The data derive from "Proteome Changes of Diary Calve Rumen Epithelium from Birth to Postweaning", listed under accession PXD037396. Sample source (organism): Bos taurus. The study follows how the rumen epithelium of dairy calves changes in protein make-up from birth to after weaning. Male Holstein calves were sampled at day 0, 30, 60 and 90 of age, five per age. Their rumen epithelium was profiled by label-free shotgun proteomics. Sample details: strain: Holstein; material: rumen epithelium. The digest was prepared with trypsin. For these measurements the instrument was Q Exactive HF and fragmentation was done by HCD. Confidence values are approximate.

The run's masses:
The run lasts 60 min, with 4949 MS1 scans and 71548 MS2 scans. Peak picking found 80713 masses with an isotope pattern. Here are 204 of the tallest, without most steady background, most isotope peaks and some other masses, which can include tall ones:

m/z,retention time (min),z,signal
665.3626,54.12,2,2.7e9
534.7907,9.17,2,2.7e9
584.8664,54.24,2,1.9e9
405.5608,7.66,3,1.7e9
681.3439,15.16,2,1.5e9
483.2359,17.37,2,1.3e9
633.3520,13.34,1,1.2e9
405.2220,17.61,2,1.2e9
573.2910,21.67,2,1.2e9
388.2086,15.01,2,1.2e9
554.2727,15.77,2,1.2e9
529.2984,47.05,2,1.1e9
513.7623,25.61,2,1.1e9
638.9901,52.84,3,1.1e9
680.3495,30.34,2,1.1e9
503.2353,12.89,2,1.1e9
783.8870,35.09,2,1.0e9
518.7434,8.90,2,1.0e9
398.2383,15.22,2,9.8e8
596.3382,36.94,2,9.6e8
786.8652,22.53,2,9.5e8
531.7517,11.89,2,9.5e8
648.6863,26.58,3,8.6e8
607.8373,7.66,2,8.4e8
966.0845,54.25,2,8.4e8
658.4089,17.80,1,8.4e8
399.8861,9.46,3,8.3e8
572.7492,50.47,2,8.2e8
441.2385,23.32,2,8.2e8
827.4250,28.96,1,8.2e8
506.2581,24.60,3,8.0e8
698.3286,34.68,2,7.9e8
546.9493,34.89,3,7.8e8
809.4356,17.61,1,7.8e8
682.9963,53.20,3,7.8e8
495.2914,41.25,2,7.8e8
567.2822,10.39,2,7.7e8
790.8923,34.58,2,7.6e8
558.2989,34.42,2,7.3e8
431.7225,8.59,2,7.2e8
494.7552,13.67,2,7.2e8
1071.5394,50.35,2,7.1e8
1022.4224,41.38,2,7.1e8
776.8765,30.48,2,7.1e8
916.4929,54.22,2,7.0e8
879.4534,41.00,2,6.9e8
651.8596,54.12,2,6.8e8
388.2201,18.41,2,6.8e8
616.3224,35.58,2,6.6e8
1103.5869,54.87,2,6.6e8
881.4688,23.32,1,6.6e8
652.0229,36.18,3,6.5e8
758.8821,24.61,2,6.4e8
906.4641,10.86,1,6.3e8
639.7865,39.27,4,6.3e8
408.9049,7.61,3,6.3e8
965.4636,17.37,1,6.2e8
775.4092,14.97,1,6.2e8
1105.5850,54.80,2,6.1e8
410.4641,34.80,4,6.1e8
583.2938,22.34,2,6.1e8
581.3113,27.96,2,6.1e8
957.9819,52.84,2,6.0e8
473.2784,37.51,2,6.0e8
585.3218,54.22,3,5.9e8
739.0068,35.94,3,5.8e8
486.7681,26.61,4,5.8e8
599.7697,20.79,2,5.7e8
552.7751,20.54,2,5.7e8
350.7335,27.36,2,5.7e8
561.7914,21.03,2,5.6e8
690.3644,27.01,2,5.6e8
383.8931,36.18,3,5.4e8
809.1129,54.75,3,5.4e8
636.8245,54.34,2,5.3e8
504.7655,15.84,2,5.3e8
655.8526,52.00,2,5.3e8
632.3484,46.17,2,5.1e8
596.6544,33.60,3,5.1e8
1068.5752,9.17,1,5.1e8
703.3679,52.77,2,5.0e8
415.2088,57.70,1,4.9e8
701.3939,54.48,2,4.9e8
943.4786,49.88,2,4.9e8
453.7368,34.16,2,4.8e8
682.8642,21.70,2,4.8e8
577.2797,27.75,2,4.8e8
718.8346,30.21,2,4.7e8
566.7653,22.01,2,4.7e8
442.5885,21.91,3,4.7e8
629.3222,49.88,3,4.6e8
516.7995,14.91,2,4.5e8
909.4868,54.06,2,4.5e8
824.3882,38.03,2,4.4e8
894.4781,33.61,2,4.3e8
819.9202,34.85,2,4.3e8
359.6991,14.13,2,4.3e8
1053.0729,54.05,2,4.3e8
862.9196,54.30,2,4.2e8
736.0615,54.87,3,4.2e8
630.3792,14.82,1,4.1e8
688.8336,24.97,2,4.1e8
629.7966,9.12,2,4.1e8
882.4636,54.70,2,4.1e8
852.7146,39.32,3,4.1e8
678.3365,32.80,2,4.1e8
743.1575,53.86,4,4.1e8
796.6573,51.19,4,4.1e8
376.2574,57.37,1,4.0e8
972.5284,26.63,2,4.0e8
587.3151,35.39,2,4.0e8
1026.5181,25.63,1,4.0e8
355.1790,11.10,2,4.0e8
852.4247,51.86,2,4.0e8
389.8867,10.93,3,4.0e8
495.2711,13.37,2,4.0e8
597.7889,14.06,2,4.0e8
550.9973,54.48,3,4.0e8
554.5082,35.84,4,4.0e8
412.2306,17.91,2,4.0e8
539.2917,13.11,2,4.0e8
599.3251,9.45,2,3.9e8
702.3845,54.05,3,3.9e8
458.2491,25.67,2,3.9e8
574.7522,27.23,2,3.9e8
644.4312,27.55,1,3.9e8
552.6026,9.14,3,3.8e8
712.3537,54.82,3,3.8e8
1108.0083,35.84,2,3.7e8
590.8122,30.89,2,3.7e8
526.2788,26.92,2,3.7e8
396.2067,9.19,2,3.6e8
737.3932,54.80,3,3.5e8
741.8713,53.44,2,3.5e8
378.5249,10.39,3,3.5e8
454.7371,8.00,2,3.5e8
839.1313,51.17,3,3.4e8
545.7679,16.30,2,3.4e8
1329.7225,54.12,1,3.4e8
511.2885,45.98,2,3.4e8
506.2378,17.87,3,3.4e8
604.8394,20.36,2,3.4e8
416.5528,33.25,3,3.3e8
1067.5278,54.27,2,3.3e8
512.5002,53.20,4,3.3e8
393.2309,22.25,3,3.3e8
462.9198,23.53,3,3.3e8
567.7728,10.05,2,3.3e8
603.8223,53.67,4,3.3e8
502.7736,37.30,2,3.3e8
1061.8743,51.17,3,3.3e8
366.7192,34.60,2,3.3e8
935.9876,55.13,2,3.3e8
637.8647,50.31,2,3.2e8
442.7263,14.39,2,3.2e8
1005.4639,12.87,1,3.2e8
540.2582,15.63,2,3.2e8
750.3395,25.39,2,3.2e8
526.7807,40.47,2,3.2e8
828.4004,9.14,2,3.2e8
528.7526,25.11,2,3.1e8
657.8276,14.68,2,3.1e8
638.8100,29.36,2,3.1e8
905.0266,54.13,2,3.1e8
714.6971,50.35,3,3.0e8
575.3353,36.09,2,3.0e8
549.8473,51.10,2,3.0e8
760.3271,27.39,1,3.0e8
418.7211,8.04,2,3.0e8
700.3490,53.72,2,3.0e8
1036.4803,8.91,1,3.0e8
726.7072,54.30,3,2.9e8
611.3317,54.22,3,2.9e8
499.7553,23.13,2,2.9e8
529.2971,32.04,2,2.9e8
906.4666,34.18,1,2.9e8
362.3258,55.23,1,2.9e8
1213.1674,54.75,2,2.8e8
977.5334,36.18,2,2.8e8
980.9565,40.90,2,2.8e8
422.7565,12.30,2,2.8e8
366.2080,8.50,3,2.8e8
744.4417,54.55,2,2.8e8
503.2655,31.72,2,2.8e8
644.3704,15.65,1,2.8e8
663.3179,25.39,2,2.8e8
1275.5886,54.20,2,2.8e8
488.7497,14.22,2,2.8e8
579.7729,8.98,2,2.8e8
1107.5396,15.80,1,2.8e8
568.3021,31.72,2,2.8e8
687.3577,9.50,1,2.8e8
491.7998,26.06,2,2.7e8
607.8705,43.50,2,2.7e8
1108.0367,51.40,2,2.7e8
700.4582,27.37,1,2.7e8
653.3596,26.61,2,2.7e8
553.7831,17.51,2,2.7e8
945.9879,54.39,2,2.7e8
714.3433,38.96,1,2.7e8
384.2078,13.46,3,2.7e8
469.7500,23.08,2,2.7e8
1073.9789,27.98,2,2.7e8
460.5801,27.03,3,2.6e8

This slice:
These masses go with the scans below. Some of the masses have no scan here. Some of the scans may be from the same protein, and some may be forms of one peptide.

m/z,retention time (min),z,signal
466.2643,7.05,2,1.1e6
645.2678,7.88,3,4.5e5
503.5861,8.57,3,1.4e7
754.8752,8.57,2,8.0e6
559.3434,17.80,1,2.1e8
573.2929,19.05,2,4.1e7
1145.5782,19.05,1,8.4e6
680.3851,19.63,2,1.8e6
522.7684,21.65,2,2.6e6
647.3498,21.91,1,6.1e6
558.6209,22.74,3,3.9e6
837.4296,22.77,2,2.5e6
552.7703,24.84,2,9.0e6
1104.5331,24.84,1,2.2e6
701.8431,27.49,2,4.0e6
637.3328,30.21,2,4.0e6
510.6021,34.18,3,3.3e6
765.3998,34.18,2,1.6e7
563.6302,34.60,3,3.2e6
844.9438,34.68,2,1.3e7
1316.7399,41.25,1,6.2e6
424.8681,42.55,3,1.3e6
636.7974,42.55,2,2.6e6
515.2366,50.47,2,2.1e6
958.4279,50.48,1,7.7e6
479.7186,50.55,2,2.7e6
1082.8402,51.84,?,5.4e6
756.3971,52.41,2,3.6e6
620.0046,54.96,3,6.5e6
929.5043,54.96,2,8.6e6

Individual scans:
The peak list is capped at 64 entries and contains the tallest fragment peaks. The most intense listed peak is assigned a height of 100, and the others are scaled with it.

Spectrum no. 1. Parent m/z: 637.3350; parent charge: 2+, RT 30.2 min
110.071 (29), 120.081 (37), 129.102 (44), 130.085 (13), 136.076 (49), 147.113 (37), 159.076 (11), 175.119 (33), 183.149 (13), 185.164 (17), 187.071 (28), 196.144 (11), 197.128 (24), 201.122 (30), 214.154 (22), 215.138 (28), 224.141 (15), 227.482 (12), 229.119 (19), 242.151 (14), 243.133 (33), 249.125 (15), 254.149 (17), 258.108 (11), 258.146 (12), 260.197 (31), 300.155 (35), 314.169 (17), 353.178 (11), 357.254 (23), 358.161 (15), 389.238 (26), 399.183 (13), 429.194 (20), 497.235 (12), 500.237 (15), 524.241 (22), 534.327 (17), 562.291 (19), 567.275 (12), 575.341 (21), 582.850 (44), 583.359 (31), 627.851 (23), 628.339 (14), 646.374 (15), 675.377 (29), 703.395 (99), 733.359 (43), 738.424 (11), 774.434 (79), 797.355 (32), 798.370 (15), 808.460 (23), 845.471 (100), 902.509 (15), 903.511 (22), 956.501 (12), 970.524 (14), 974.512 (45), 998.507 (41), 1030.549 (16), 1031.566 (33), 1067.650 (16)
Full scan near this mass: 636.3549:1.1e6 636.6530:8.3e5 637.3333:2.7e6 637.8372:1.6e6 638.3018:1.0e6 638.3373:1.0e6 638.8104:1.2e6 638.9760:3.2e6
Labelled peaks:
147.11  y1
260.20  y2
389.24  y3
774.43  y6
974.51  y8
187.07  b2
300.16  b3
500.24  b5
129.10  y1-H2O
130.09  y1-NH3
956.50  y8-H2O
353.18  b4-H2O
159.08  a2
314.17  int. EIA
Best hit: GEIAEKQEEIK
Est. probability: 0.85
Also possible: GEIEAKQEEIK, 0.10
Protein: Centriolin (CNTRL, A0AAA9U0N7)

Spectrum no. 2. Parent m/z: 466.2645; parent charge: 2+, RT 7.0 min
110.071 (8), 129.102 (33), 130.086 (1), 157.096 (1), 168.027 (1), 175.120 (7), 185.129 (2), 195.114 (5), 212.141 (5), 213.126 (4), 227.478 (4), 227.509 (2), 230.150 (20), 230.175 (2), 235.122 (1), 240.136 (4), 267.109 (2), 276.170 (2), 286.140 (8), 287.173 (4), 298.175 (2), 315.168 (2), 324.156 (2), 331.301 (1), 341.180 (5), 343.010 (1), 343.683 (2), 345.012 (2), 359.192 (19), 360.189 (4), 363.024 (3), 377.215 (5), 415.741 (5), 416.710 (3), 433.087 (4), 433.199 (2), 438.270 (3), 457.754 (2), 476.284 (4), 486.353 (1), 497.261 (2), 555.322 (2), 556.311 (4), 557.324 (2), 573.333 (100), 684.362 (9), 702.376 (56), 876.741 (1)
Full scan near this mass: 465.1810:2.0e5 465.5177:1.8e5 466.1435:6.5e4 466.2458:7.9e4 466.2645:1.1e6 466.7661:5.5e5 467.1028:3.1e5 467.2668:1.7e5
Labelled peaks:
175.12  y1
276.17  y2
377.22  y3
476.28  y4
573.33  y5
287.17  y5^2
702.38  y6
415.74  y7^2
230.15  b2
359.19  b3
555.32  b5
360.19  y3-NH3
556.31  y5-NH3
684.36  y6-H2O
212.14  b2-H2O
213.13  b2-NH3
341.18  b3-H2O
457.75  prec-NH3^2
298.18  int. PVT
Best hit: TKEPVTTR
Est. probability: 0.99
Protein: Keratin, type I cytoskeletal 17 (KRT17, A1L595) (or a close relative)

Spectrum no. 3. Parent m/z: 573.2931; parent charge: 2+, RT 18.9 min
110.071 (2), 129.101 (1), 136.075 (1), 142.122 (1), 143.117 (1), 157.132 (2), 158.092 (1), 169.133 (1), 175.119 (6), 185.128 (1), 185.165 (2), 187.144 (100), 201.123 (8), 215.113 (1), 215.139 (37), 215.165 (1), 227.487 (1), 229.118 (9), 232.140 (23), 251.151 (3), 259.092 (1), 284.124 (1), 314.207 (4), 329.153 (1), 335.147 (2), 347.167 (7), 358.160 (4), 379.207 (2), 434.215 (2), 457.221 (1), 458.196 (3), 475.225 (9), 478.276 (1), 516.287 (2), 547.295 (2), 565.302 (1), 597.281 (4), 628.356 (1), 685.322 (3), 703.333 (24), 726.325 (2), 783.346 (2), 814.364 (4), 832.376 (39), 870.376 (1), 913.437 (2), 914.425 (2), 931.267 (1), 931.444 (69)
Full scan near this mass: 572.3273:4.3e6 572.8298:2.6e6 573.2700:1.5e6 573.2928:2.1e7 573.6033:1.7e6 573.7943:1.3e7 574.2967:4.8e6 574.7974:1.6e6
Labelled peaks:
175.12  y1
232.14  y2
347.17  y3
475.23  y4
703.33  y6
832.38  y7
931.44  y8
215.14  b2
314.21  b3
158.09  y1-NH3
215.11  y2-NH3
329.15  y3-H2O
458.20  y4-NH3
685.32  y6-H2O
814.36  y7-H2O
913.44  y8-H2O
914.43  y8-NH3
187.14  a2
201.12  int. VE-CO
229.12  int. VE
259.09  int. EE
358.16  int. VEE
Best hit: TIVEEVQDGR
Est. probability: 0.99
Protein: Keratin, type I cytoskeletal 17 (KRT17, A1L595) (or a close relative)
Probably mixed in: LHQVSPADSGEYVC[Carbamidomethyl]R [z=3] - b2 251.15, y2 335.15, b3 379.21, y3 434.22, b4 478.28, y4 597.28, y5 726.33, y6 783.35, y7 870.38

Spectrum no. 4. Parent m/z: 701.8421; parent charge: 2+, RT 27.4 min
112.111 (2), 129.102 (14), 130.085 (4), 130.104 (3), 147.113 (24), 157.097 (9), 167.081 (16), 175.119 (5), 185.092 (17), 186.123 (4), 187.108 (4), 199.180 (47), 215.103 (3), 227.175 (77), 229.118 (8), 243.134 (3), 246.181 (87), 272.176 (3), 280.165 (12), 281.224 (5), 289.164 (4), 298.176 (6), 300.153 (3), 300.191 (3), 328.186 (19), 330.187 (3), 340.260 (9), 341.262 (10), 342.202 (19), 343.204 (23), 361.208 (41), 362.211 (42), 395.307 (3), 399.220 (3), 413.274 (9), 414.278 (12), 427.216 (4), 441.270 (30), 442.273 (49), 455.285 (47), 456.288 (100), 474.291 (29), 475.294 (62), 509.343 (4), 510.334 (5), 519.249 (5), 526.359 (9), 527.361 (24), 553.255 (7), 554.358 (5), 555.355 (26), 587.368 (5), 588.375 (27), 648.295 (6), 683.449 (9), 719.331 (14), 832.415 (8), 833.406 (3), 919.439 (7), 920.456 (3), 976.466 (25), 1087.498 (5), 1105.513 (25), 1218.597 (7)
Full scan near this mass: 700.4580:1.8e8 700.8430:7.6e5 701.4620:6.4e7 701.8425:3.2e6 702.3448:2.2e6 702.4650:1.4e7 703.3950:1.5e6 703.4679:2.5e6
Labelled peaks:
175.12  y1
289.16  y2
519.25  y4
648.30  y5
719.33  y6
832.42  y7
919.44  y8
976.47  y9
1105.51  y10
553.26  y10^2
1218.60  y11
185.09  b2
298.18  b3
427.22  b4
1087.50  y10-H2O
167.08  b2-H2O
280.17  b3-H2O
157.10  a2
399.22  a4
Best hit: [Delta:H(2)C(2)]-ASLEGSLAETENR
Est. probability: 0.75
Protein: Keratin, type I cytoskeletal 17 (KRT17, A1L595) (or a close relative), if the peptide is right

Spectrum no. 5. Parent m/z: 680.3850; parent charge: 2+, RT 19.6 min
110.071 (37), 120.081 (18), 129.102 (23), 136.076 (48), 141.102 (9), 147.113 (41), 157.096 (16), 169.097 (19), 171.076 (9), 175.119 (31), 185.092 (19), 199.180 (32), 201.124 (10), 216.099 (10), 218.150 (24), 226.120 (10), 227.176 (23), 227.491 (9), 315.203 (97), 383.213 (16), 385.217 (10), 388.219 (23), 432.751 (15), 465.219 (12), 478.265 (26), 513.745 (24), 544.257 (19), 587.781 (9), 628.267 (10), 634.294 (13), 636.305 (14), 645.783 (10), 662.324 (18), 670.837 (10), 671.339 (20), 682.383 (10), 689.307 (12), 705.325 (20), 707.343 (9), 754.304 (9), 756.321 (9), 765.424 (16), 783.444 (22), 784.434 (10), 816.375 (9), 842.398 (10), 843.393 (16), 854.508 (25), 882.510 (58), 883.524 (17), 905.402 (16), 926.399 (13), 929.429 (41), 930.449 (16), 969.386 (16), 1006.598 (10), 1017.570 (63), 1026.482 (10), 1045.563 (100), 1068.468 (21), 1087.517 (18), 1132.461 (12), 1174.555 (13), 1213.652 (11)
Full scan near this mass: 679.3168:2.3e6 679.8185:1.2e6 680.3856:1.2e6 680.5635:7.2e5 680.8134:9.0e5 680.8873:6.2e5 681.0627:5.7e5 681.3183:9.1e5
Labelled peaks:
147.11  y1
218.15  y2
315.20  y3
478.27  y4
385.22  b3
682.38  b6
783.44  b7
882.51  b8
1045.56  b9
1213.65  b11
129.10  y1-H2O
201.12  y2-NH3
765.42  b7-H2O
383.21  b7-H2O^2
432.75  b8-H2O^2
854.51  a8
1017.57  a9
136.08  immonium Y
Best hit: RVEPTVTVYPAK
Est. probability: 0.99
Protein: Major histocompatibility complex, class II, DR beta 4 (HLA-DRB4, Q1JP81)

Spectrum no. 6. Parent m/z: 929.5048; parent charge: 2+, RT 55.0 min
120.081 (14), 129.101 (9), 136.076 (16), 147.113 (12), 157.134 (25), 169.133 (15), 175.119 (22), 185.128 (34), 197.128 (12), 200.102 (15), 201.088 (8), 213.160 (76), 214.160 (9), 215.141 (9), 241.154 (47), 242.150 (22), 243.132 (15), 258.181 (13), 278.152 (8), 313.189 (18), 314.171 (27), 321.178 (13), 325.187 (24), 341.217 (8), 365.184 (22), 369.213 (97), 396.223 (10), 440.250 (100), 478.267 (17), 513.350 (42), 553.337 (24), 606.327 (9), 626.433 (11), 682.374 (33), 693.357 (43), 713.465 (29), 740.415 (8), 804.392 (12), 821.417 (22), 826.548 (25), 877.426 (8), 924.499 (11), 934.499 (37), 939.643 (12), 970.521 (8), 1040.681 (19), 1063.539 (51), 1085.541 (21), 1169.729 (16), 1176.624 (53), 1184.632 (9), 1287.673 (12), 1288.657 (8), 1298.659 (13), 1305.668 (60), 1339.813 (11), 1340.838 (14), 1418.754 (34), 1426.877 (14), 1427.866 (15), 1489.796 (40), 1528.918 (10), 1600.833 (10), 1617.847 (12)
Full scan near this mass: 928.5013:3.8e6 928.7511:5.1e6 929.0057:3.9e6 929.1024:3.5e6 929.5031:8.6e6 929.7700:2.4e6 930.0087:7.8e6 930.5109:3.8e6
Labelled peaks:
147.11  y1
278.15  y2
365.18  y3
478.27  y4
606.33  y5
693.36  y6
821.42  y7
934.50  y8
1063.54  y9
1176.62  y10
1305.67  y11
1418.75  y12
1489.80  y13
1617.85  y14
241.15  b2
369.21  b3
440.25  b4
553.34  b5
682.37  b6
924.50  b8
129.10  y1-H2O
804.39  y7-NH3
1600.83  y14-NH3
213.16  a2
341.22  a3
157.13  int. AL-CO
185.13  int. AL
200.10  int. QA
215.14  int. LE-CO
242.15  int. LQ
243.13  int. LE
313.19  int. LQA
314.17  int. ALE
Best hit: [Delta:H(2)C(2)]-TLQALEIELQSQLSMK
Est. probability: 0.85
Protein: Keratin, type I cytoskeletal 17 (KRT17, A1L595) (or a close relative)

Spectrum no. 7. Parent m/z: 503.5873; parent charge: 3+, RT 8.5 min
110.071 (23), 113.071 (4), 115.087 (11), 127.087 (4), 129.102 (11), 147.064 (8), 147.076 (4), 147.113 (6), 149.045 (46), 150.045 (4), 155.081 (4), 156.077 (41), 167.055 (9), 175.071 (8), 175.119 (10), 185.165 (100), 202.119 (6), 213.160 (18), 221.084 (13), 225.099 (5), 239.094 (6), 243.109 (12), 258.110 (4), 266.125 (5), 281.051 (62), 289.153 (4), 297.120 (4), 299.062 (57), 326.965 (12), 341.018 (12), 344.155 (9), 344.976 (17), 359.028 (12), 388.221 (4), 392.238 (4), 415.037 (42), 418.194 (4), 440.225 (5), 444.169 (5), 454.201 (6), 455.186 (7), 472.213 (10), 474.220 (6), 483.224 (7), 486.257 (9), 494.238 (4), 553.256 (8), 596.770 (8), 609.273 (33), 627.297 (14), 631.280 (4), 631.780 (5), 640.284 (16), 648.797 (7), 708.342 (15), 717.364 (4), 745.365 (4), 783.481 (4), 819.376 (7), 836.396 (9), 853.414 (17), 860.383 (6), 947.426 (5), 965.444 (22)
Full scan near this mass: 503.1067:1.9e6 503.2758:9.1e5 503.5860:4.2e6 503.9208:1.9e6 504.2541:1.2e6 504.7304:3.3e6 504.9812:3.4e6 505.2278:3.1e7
Labelled peaks:
156.08  y1
243.11  y2
344.16  y3
472.21  y4
609.27  y5
708.34  y6
836.40  y7
965.44  y8
483.22  y8^2
648.80  y11^2
213.16  b2
225.10  y2-H2O
454.20  y4-H2O
455.19  y4-NH3
819.38  y7-NH3
947.43  y8-H2O
474.22  y8-H2O^2
553.26  y9-NH3^2
596.77  y10-NH3^2
640.28  y11-NH3^2
185.17  a2
147.08  int. SS-CO
175.07  int. SS
258.11  int. EQ
266.13  int. HQ
494.24  int. EQVH
110.07  immonium H
Best hit: VISSR[Deamidated]EQVHQTSH
Est. probability: 0.90
Protein: Keratin, type I cytoskeletal 17 (KRT17, A1L595) (or a close relative)

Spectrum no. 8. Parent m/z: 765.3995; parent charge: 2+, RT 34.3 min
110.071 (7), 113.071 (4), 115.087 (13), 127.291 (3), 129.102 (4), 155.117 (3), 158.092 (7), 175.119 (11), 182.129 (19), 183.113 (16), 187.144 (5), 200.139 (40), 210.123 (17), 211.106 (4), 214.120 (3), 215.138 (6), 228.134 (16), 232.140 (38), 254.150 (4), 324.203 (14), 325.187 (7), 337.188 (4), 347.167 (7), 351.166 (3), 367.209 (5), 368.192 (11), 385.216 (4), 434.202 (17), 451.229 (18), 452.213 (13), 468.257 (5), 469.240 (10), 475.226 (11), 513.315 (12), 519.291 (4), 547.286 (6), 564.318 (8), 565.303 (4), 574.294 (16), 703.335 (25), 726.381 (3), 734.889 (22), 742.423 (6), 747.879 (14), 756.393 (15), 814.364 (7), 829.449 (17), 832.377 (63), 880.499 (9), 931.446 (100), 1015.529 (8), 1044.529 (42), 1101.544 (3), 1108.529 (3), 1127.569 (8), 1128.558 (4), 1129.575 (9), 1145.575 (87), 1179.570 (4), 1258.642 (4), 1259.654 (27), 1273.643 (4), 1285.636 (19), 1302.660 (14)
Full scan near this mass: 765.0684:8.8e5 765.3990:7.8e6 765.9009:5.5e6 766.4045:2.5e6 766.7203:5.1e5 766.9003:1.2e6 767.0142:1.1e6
Against scan 3, the neutral mass is about 384.21 Da heavier. Shared peaks include that scan's y1, y2, y3, y4, y6, y7 and y8.
Labelled peaks:
175.12  y1
232.14  y2
347.17  y3
475.23  y4
574.29  y5
703.34  y6
832.38  y7
931.45  y8
1044.53  y9
1145.58  y10
1302.66  y11
228.13  b2
385.22  b3
158.09  y1-NH3
814.36  y7-H2O
1127.57  y10-H2O
1128.56  y10-NH3
1285.64  y11-NH3
210.12  b2-H2O
211.11  b2-NH3
367.21  b3-H2O
368.19  b3-NH3
468.26  b4-H2O
469.24  b4-NH3
200.14  a2
756.39  prec-H2O^2
187.14  int. TI-CO
215.14  int. TI
Best hit: QVR[Deamidated]TIVEEVQDGR
Est. probability: 0.90
Protein: Keratin, type I cytoskeletal 17 (KRT17, A1L595) (or a close relative)

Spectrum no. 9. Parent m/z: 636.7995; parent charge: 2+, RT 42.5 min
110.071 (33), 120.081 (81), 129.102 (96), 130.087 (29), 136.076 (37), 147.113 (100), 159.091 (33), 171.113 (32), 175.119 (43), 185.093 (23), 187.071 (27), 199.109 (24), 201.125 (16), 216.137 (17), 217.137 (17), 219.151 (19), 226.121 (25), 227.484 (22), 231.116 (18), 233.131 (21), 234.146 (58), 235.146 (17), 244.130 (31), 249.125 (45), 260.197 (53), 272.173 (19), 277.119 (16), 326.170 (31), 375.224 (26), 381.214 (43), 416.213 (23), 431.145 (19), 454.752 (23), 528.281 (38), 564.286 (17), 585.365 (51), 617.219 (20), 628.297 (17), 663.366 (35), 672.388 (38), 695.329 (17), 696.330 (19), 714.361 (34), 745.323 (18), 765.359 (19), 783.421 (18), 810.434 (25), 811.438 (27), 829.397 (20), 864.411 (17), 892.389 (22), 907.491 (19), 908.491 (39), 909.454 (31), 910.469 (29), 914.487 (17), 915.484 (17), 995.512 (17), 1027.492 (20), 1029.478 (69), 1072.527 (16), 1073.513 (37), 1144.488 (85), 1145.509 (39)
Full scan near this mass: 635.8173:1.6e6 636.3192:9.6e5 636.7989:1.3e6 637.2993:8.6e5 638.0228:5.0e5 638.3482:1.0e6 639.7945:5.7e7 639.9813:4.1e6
Labelled peaks:
147.11  y1
234.15  y2
381.21  y3
528.28  y4
714.36  y5
829.40  y6
1029.48  y8
1144.49  y9
244.13  b2
745.32  b6
892.39  b7
129.10  y1-H2O
130.09  y1-NH3
226.12  b2-H2O
216.14  a2
628.30  prec-NH3^2
431.15  int. DAED
120.08  immonium F
159.09  immonium W
Best hit: KDAEDWFFSK
Est. probability: 0.99
Protein: Keratin, type I cytoskeletal 17 (KRT17, A1L595) (or a close relative)

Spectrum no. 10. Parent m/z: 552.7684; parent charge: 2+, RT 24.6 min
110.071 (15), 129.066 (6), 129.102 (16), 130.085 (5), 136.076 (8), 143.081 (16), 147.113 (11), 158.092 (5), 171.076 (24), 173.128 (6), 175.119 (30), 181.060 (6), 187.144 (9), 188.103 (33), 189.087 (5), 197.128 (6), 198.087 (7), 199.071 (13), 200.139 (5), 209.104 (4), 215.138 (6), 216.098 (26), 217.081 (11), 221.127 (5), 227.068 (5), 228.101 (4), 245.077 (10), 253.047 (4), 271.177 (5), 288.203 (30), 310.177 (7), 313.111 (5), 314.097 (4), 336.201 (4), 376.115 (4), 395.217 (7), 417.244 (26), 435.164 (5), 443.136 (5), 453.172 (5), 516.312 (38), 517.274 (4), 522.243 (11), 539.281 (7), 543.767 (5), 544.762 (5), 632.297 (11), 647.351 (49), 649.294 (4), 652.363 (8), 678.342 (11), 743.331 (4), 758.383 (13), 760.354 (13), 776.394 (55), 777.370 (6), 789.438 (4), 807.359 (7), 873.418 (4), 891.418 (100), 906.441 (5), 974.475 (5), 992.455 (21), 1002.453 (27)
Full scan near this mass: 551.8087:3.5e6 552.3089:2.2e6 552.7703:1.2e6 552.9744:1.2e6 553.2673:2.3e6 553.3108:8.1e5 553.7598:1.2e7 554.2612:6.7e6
Labelled peaks:
147.11  y1
310.18  y2
539.28  y4
652.36  y5
789.44  y6
395.22  y6^2
245.08  b2
453.17  b4
129.10  y1-H2O
130.09  y1-NH3
227.07  b2-H2O
435.16  b4-H2O
649.29  b6-H2O
217.08  a2
543.77  prec-H2O^2
110.07  immonium H
136.08  immonium Y
Best hit: EDAHLTQYK
Est. probability: 0.90
Protein: Keratin, type I cytoskeletal 17 (KRT17, A1L595) (or a close relative)

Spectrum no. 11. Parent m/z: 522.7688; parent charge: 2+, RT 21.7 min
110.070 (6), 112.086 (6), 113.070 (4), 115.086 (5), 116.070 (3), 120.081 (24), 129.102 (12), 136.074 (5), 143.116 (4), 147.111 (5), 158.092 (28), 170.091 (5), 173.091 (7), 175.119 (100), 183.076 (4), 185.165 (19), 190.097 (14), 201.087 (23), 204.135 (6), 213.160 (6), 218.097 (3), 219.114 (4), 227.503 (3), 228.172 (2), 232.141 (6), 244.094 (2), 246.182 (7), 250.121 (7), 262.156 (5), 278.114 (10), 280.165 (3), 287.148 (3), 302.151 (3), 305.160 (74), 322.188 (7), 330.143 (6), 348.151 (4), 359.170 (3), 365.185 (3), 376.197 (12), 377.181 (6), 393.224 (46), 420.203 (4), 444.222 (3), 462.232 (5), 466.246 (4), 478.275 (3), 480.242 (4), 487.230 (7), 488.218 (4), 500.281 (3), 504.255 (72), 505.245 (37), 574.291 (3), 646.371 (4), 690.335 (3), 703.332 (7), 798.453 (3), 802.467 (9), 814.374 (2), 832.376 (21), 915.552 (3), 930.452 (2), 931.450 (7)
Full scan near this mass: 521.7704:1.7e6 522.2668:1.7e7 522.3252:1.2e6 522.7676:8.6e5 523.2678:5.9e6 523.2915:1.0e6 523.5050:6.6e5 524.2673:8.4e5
Against scan 3, this peptide measures about 101.05 Da lighter. Recurring here: that scan's y1, y2, y6, y7 and y8. Shifted by that mass: that scan's b3 to 213.16 (b2 here).
Labelled peaks:
175.12  y1
232.14  y2
574.29  y5
703.33  y6
832.38  y7
931.45  y8
213.16  b2
158.09  y1-NH3
330.14  y3-NH3
814.37  y7-H2O
185.17  a2
112.09  immonium R-NH3
Best hit: IVEEVQDGR
Est. probability: 0.99
Protein: Keratin, type I cytoskeletal 17 (KRT17, A1L595) (or a close relative)

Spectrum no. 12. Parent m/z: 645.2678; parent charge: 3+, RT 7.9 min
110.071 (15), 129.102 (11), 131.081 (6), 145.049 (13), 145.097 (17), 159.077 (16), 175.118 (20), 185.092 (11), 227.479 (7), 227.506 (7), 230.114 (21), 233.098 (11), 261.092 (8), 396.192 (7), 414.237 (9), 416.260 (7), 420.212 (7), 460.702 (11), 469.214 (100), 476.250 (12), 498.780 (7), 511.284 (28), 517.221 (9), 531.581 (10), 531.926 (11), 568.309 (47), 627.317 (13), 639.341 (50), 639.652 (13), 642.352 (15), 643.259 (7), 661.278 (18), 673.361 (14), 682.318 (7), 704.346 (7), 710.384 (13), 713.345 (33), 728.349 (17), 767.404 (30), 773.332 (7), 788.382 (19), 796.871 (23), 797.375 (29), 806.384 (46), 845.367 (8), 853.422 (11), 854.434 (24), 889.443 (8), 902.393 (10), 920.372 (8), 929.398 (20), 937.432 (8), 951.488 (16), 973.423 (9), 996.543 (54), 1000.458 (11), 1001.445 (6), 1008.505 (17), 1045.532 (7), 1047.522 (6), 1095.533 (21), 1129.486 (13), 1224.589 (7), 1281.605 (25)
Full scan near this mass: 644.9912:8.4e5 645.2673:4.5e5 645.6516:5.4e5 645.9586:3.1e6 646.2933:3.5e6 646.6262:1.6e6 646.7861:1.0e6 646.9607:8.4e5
Labelled peaks:
175.12  y1
713.35  y6
929.40  y8
1000.46  y9
1129.49  y10
773.33  y15^2
261.09  b2
233.10  a2
110.07  immonium H
Best hit: MEQSSGGQEASEANSHER
Est. probability: 0.90
Protein: Pyridoxal-dependent decarboxylase domain-containing protein 1 (PDXDC1, A7MBC2)

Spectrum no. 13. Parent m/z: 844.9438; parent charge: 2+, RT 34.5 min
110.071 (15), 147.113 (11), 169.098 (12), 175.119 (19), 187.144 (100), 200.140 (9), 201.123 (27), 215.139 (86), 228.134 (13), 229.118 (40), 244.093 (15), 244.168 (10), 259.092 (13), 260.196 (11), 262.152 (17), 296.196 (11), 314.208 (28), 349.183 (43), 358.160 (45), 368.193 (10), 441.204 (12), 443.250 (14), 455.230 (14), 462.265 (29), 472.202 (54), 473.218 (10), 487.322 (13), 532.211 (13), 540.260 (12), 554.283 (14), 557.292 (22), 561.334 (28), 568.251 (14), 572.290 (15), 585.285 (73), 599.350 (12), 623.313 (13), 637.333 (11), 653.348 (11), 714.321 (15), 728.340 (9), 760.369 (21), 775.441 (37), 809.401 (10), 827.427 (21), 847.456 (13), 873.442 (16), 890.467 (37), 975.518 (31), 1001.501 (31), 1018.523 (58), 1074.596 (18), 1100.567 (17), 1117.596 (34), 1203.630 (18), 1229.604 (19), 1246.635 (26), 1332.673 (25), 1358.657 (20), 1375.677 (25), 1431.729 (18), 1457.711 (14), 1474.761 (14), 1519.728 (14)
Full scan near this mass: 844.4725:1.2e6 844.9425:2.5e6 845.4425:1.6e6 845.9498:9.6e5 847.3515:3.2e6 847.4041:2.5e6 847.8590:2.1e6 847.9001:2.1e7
Compared with scan 3, the neutral mass is about 543.30 Da heavier. Recurring here: that scan's b2, b3 and y1. Shifted by that mass: that scan's y2 to 775.44 (y7 here), y3 to 890.47 (y8 here), y4 to 1018.52 (y9 here), y6 to 1246.64 (y11 here), y7 to 1375.68 (y12 here).
Labelled peaks:
175.12  y1
262.15  y2
349.18  y3
462.27  y4
561.33  y5
775.44  y7
890.47  y8
1018.52  y9
1117.60  y10
1246.64  y11
1375.68  y12
215.14  b2
314.21  b3
443.25  b4
572.29  b5
873.44  y8-NH3
1001.50  y9-NH3
1100.57  y10-NH3
1229.60  y11-NH3
1358.66  y12-NH3
1457.71  y13-NH3
296.20  b3-H2O
554.28  b5-H2O
653.35  b6-H2O
187.14  a2
200.14  int. VQ-CO
201.12  int. IS
228.13  int. VQ
229.12  int. VE
244.09  int. QD
259.09  int. EE
358.16  int. VEE
472.20  int. EVQD
Best hit: TIVEEVQDGR[Deamidated]VISSR
Est. probability: 0.90
Protein: Keratin, type I cytoskeletal 17 (KRT17, A1L595) (or a close relative)

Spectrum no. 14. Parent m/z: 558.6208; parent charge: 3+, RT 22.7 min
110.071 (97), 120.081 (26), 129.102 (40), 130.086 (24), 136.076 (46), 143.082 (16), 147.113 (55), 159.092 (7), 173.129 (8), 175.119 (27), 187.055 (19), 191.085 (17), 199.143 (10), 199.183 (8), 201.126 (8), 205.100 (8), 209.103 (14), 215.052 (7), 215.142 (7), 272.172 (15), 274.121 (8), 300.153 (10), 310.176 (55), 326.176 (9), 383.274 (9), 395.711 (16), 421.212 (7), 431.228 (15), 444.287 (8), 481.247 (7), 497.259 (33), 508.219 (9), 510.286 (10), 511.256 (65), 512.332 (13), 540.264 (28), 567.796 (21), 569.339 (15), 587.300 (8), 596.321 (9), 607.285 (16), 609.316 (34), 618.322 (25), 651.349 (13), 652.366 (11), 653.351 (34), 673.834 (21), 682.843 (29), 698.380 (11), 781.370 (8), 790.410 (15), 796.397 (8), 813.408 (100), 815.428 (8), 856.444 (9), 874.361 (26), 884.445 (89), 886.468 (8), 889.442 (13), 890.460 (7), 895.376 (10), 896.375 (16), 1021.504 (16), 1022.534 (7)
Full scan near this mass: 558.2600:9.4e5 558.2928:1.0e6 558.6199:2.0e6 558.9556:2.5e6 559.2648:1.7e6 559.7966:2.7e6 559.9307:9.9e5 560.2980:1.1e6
Labelled peaks:
147.11  y1
310.18  y2
540.26  y4
653.35  y5
790.41  y6
395.71  y6^2
431.23  y7^2
383.27  b3
569.34  b5
698.38  b6
813.41  b7
884.45  b8
1021.50  b9
511.26  b9^2
567.80  b10^2
618.32  b11^2
682.84  b12^2
129.10  y1-H2O
130.09  y1-NH3
609.32  b11-H2O^2
673.83  b12-H2O^2
209.10  int. AH
300.15  int. LEG
110.07  immonium H
136.08  immonium Y
Best hit: RLLEGEDAHLTQ[Deamidated]YK
Est. probability: 0.99
Protein: Keratin, type I cytoskeletal 17 (KRT17, A1L595) (or a close relative)

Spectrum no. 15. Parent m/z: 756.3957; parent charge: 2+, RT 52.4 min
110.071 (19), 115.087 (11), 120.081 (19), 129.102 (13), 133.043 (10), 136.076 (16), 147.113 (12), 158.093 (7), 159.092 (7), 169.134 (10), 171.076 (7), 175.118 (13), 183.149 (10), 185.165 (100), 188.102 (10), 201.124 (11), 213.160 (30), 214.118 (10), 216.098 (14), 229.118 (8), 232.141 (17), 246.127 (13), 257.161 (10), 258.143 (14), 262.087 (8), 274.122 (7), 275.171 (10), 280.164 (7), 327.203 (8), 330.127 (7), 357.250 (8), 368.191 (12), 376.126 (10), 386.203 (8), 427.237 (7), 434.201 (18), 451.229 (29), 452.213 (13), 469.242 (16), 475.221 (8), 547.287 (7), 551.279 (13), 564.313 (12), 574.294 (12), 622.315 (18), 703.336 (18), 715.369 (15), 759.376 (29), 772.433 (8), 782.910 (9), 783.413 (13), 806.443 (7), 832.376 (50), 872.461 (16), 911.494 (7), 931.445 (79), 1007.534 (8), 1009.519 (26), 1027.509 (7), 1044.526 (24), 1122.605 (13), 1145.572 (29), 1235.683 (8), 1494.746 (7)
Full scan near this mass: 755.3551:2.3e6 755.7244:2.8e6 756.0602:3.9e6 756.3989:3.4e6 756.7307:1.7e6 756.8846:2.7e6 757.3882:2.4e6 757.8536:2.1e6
Relative to scan 8, the neutral mass is about 18.01 Da lighter. The peaks in common include that scan's y2, y4, y5, y6, y7, y8, y9 and y10.
Labelled peaks:
175.12  y1
232.14  y2
475.22  y4
574.29  y5
703.34  y6
832.38  y7
931.45  y8
1044.53  y9
1145.57  y10
158.09  y1-NH3
1027.51  y9-NH3
451.23  b4-NH3
564.31  b5-NH3
Best hit: [Gln->pyro-Glu]-QVRTIVEEVQDGR
Est. probability: 0.99
Protein: Keratin, type I cytoskeletal 17 (KRT17, A1L595) (or a close relative)

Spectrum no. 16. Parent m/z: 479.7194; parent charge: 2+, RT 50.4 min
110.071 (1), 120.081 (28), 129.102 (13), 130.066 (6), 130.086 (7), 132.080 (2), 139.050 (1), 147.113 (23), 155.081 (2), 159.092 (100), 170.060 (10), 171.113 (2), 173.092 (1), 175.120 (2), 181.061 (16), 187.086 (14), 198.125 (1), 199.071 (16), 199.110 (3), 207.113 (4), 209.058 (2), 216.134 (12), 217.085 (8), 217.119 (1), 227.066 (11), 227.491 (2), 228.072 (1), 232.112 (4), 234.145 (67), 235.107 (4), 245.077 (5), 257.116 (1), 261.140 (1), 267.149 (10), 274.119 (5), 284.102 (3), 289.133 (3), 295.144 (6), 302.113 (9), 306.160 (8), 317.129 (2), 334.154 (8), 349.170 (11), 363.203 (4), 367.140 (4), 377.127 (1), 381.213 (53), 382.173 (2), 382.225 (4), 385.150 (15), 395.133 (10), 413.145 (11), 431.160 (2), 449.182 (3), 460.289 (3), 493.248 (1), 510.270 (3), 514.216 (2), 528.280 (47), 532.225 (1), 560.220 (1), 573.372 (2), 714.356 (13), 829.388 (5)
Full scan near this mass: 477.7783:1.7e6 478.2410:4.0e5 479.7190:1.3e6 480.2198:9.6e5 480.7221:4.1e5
Compared with scan 9, the neutral mass is about 314.16 Da lighter. Shared peaks include scan 9's y1, y2, y3, y4, y5 and y6. Moved by the same mass: that scan's b6 to 431.16 (b3 here).
Labelled peaks:
147.11  y1
234.15  y2
381.21  y3
528.28  y4
714.36  y5
829.39  y6
245.08  b2
431.16  b3
129.10  y1-H2O
130.09  y1-NH3
216.13  y2-H2O
217.12  y2-NH3
363.20  y3-H2O
510.27  y4-H2O
349.17  y5-NH3^2
227.07  b2-H2O
413.15  b3-H2O
217.09  a2
207.11  int. FS-CO
235.11  int. FS
267.15  int. FF-CO
274.12  int. DW-CO
295.14  int. FF
302.11  int. DW
306.16  int. WF-CO
334.15  int. WF
382.17  int. FFS
449.18  int. DWF
120.08  immonium F
159.09  immonium W
Best hit: EDWFFSK
Est. probability: 0.99
Protein: Keratin, type I cytoskeletal 17 (KRT17, A1L595) (or a close relative)

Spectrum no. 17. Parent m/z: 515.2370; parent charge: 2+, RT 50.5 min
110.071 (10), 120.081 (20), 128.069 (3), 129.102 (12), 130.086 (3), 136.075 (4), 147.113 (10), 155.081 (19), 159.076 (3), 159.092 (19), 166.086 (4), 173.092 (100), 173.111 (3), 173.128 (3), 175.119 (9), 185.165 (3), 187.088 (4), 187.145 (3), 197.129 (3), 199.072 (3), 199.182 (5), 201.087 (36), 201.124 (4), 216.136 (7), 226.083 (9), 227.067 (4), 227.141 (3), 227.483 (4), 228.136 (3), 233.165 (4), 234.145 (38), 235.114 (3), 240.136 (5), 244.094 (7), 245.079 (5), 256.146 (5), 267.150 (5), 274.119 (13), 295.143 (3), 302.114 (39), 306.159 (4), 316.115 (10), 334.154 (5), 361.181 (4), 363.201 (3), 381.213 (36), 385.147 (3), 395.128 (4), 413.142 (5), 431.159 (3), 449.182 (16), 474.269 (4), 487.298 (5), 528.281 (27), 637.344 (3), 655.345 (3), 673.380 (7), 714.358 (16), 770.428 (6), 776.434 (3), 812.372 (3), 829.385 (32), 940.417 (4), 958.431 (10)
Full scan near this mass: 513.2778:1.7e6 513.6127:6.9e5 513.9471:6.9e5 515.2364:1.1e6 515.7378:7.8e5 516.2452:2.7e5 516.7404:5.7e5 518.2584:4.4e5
Against scan 16, this peptide measures about 71.04 Da heavier. Shared peaks include scan 16's y1, y2, y3, y4, y5 and y6. Shifted by that mass: scan 16's b2 to 316.12 (b3 here).
Labelled peaks:
147.11  y1
234.15  y2
381.21  y3
528.28  y4
714.36  y5
829.39  y6
958.43  y7
201.09  b2
316.12  b3
129.10  y1-H2O
130.09  y1-NH3
216.14  y2-H2O
363.20  y3-H2O
940.42  y7-H2O
173.09  a2
227.07  int. ED-H2O
245.08  int. ED
267.15  int. FF-CO
274.12  int. DW-CO
295.14  int. FF
302.11  int. DW
306.16  int. WF-CO
334.15  int. WF
431.16  int. EDW
449.18  int. DWF
120.08  immonium F
159.09  immonium W
Best hit: AEDWFFSK
Est. probability: 0.99
Protein: Keratin, type I cytoskeletal 17 (KRT17, A1L595) (or a close relative)

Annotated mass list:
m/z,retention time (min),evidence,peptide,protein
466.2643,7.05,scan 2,TKEPVTTR,KRT17 (or a close relative)
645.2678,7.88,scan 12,MEQSSGGQEASEANSHER,PDXDC1
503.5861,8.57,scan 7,VISSR[Deamidated]EQVHQTSH,KRT17 (or a close relative)
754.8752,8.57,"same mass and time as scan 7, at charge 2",VISSR[Deamidated]EQVHQTSH,KRT17 (or a close relative)
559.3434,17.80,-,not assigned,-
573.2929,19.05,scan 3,TIVEEVQDGR,KRT17 (or a close relative)
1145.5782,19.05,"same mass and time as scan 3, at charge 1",TIVEEVQDGR,KRT17 (or a close relative)
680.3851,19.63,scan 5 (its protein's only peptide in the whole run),RVEPTVTVYPAK,HLA-DRB4 (rests on one peptide)
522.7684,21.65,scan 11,IVEEVQDGR,KRT17 (or a close relative)
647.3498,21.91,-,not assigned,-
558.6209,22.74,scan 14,RLLEGEDAHLTQ[Deamidated]YK,KRT17 (or a close relative)
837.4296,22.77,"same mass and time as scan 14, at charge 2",RLLEGEDAHLTQ[Deamidated]YK,KRT17 (or a close relative)
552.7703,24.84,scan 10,EDAHLTQYK,KRT17 (or a close relative)
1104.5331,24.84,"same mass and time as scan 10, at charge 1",EDAHLTQYK,KRT17 (or a close relative)
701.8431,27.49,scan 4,[Delta:H(2)C(2)]-ASLEGSLAETENR (uncertain),"KRT17 (or a close relative), if the peptide is right"
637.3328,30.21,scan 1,GEIAEKQEEIK,CNTRL
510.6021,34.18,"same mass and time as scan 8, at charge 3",QVR[Deamidated]TIVEEVQDGR,KRT17 (or a close relative)
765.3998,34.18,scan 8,QVR[Deamidated]TIVEEVQDGR,KRT17 (or a close relative)
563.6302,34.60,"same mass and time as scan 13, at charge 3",TIVEEVQDGR[Deamidated]VISSR,KRT17 (or a close relative)
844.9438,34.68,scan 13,TIVEEVQDGR[Deamidated]VISSR,KRT17 (or a close relative)
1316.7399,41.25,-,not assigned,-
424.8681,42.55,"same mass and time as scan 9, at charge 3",KDAEDWFFSK,KRT17 (or a close relative)
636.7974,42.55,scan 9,KDAEDWFFSK,KRT17 (or a close relative)
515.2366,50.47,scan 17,AEDWFFSK,KRT17 (or a close relative)
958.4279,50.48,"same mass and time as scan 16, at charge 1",EDWFFSK,KRT17 (or a close relative)
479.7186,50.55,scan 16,EDWFFSK,KRT17 (or a close relative)
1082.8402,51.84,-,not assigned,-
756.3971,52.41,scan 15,[Gln->pyro-Glu]-QVRTIVEEVQDGR,KRT17 (or a close relative)
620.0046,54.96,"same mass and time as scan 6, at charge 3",[Delta:H(2)C(2)]-TLQALEIELQSQLSMK,KRT17 (or a close relative)
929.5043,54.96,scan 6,[Delta:H(2)C(2)]-TLQALEIELQSQLSMK,KRT17 (or a close relative)

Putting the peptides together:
- Scans 2, 3, 6, 7, 8, 9, 10, 11, 13, 14, 15, 16 and 17: 12 peptides of Keratin, type I cytoskeletal 17 (KRT17, A1L595). These scans cover residues 277-286, 314-329 and 394-441 of its 441 residues. Scan 4 may belong here too.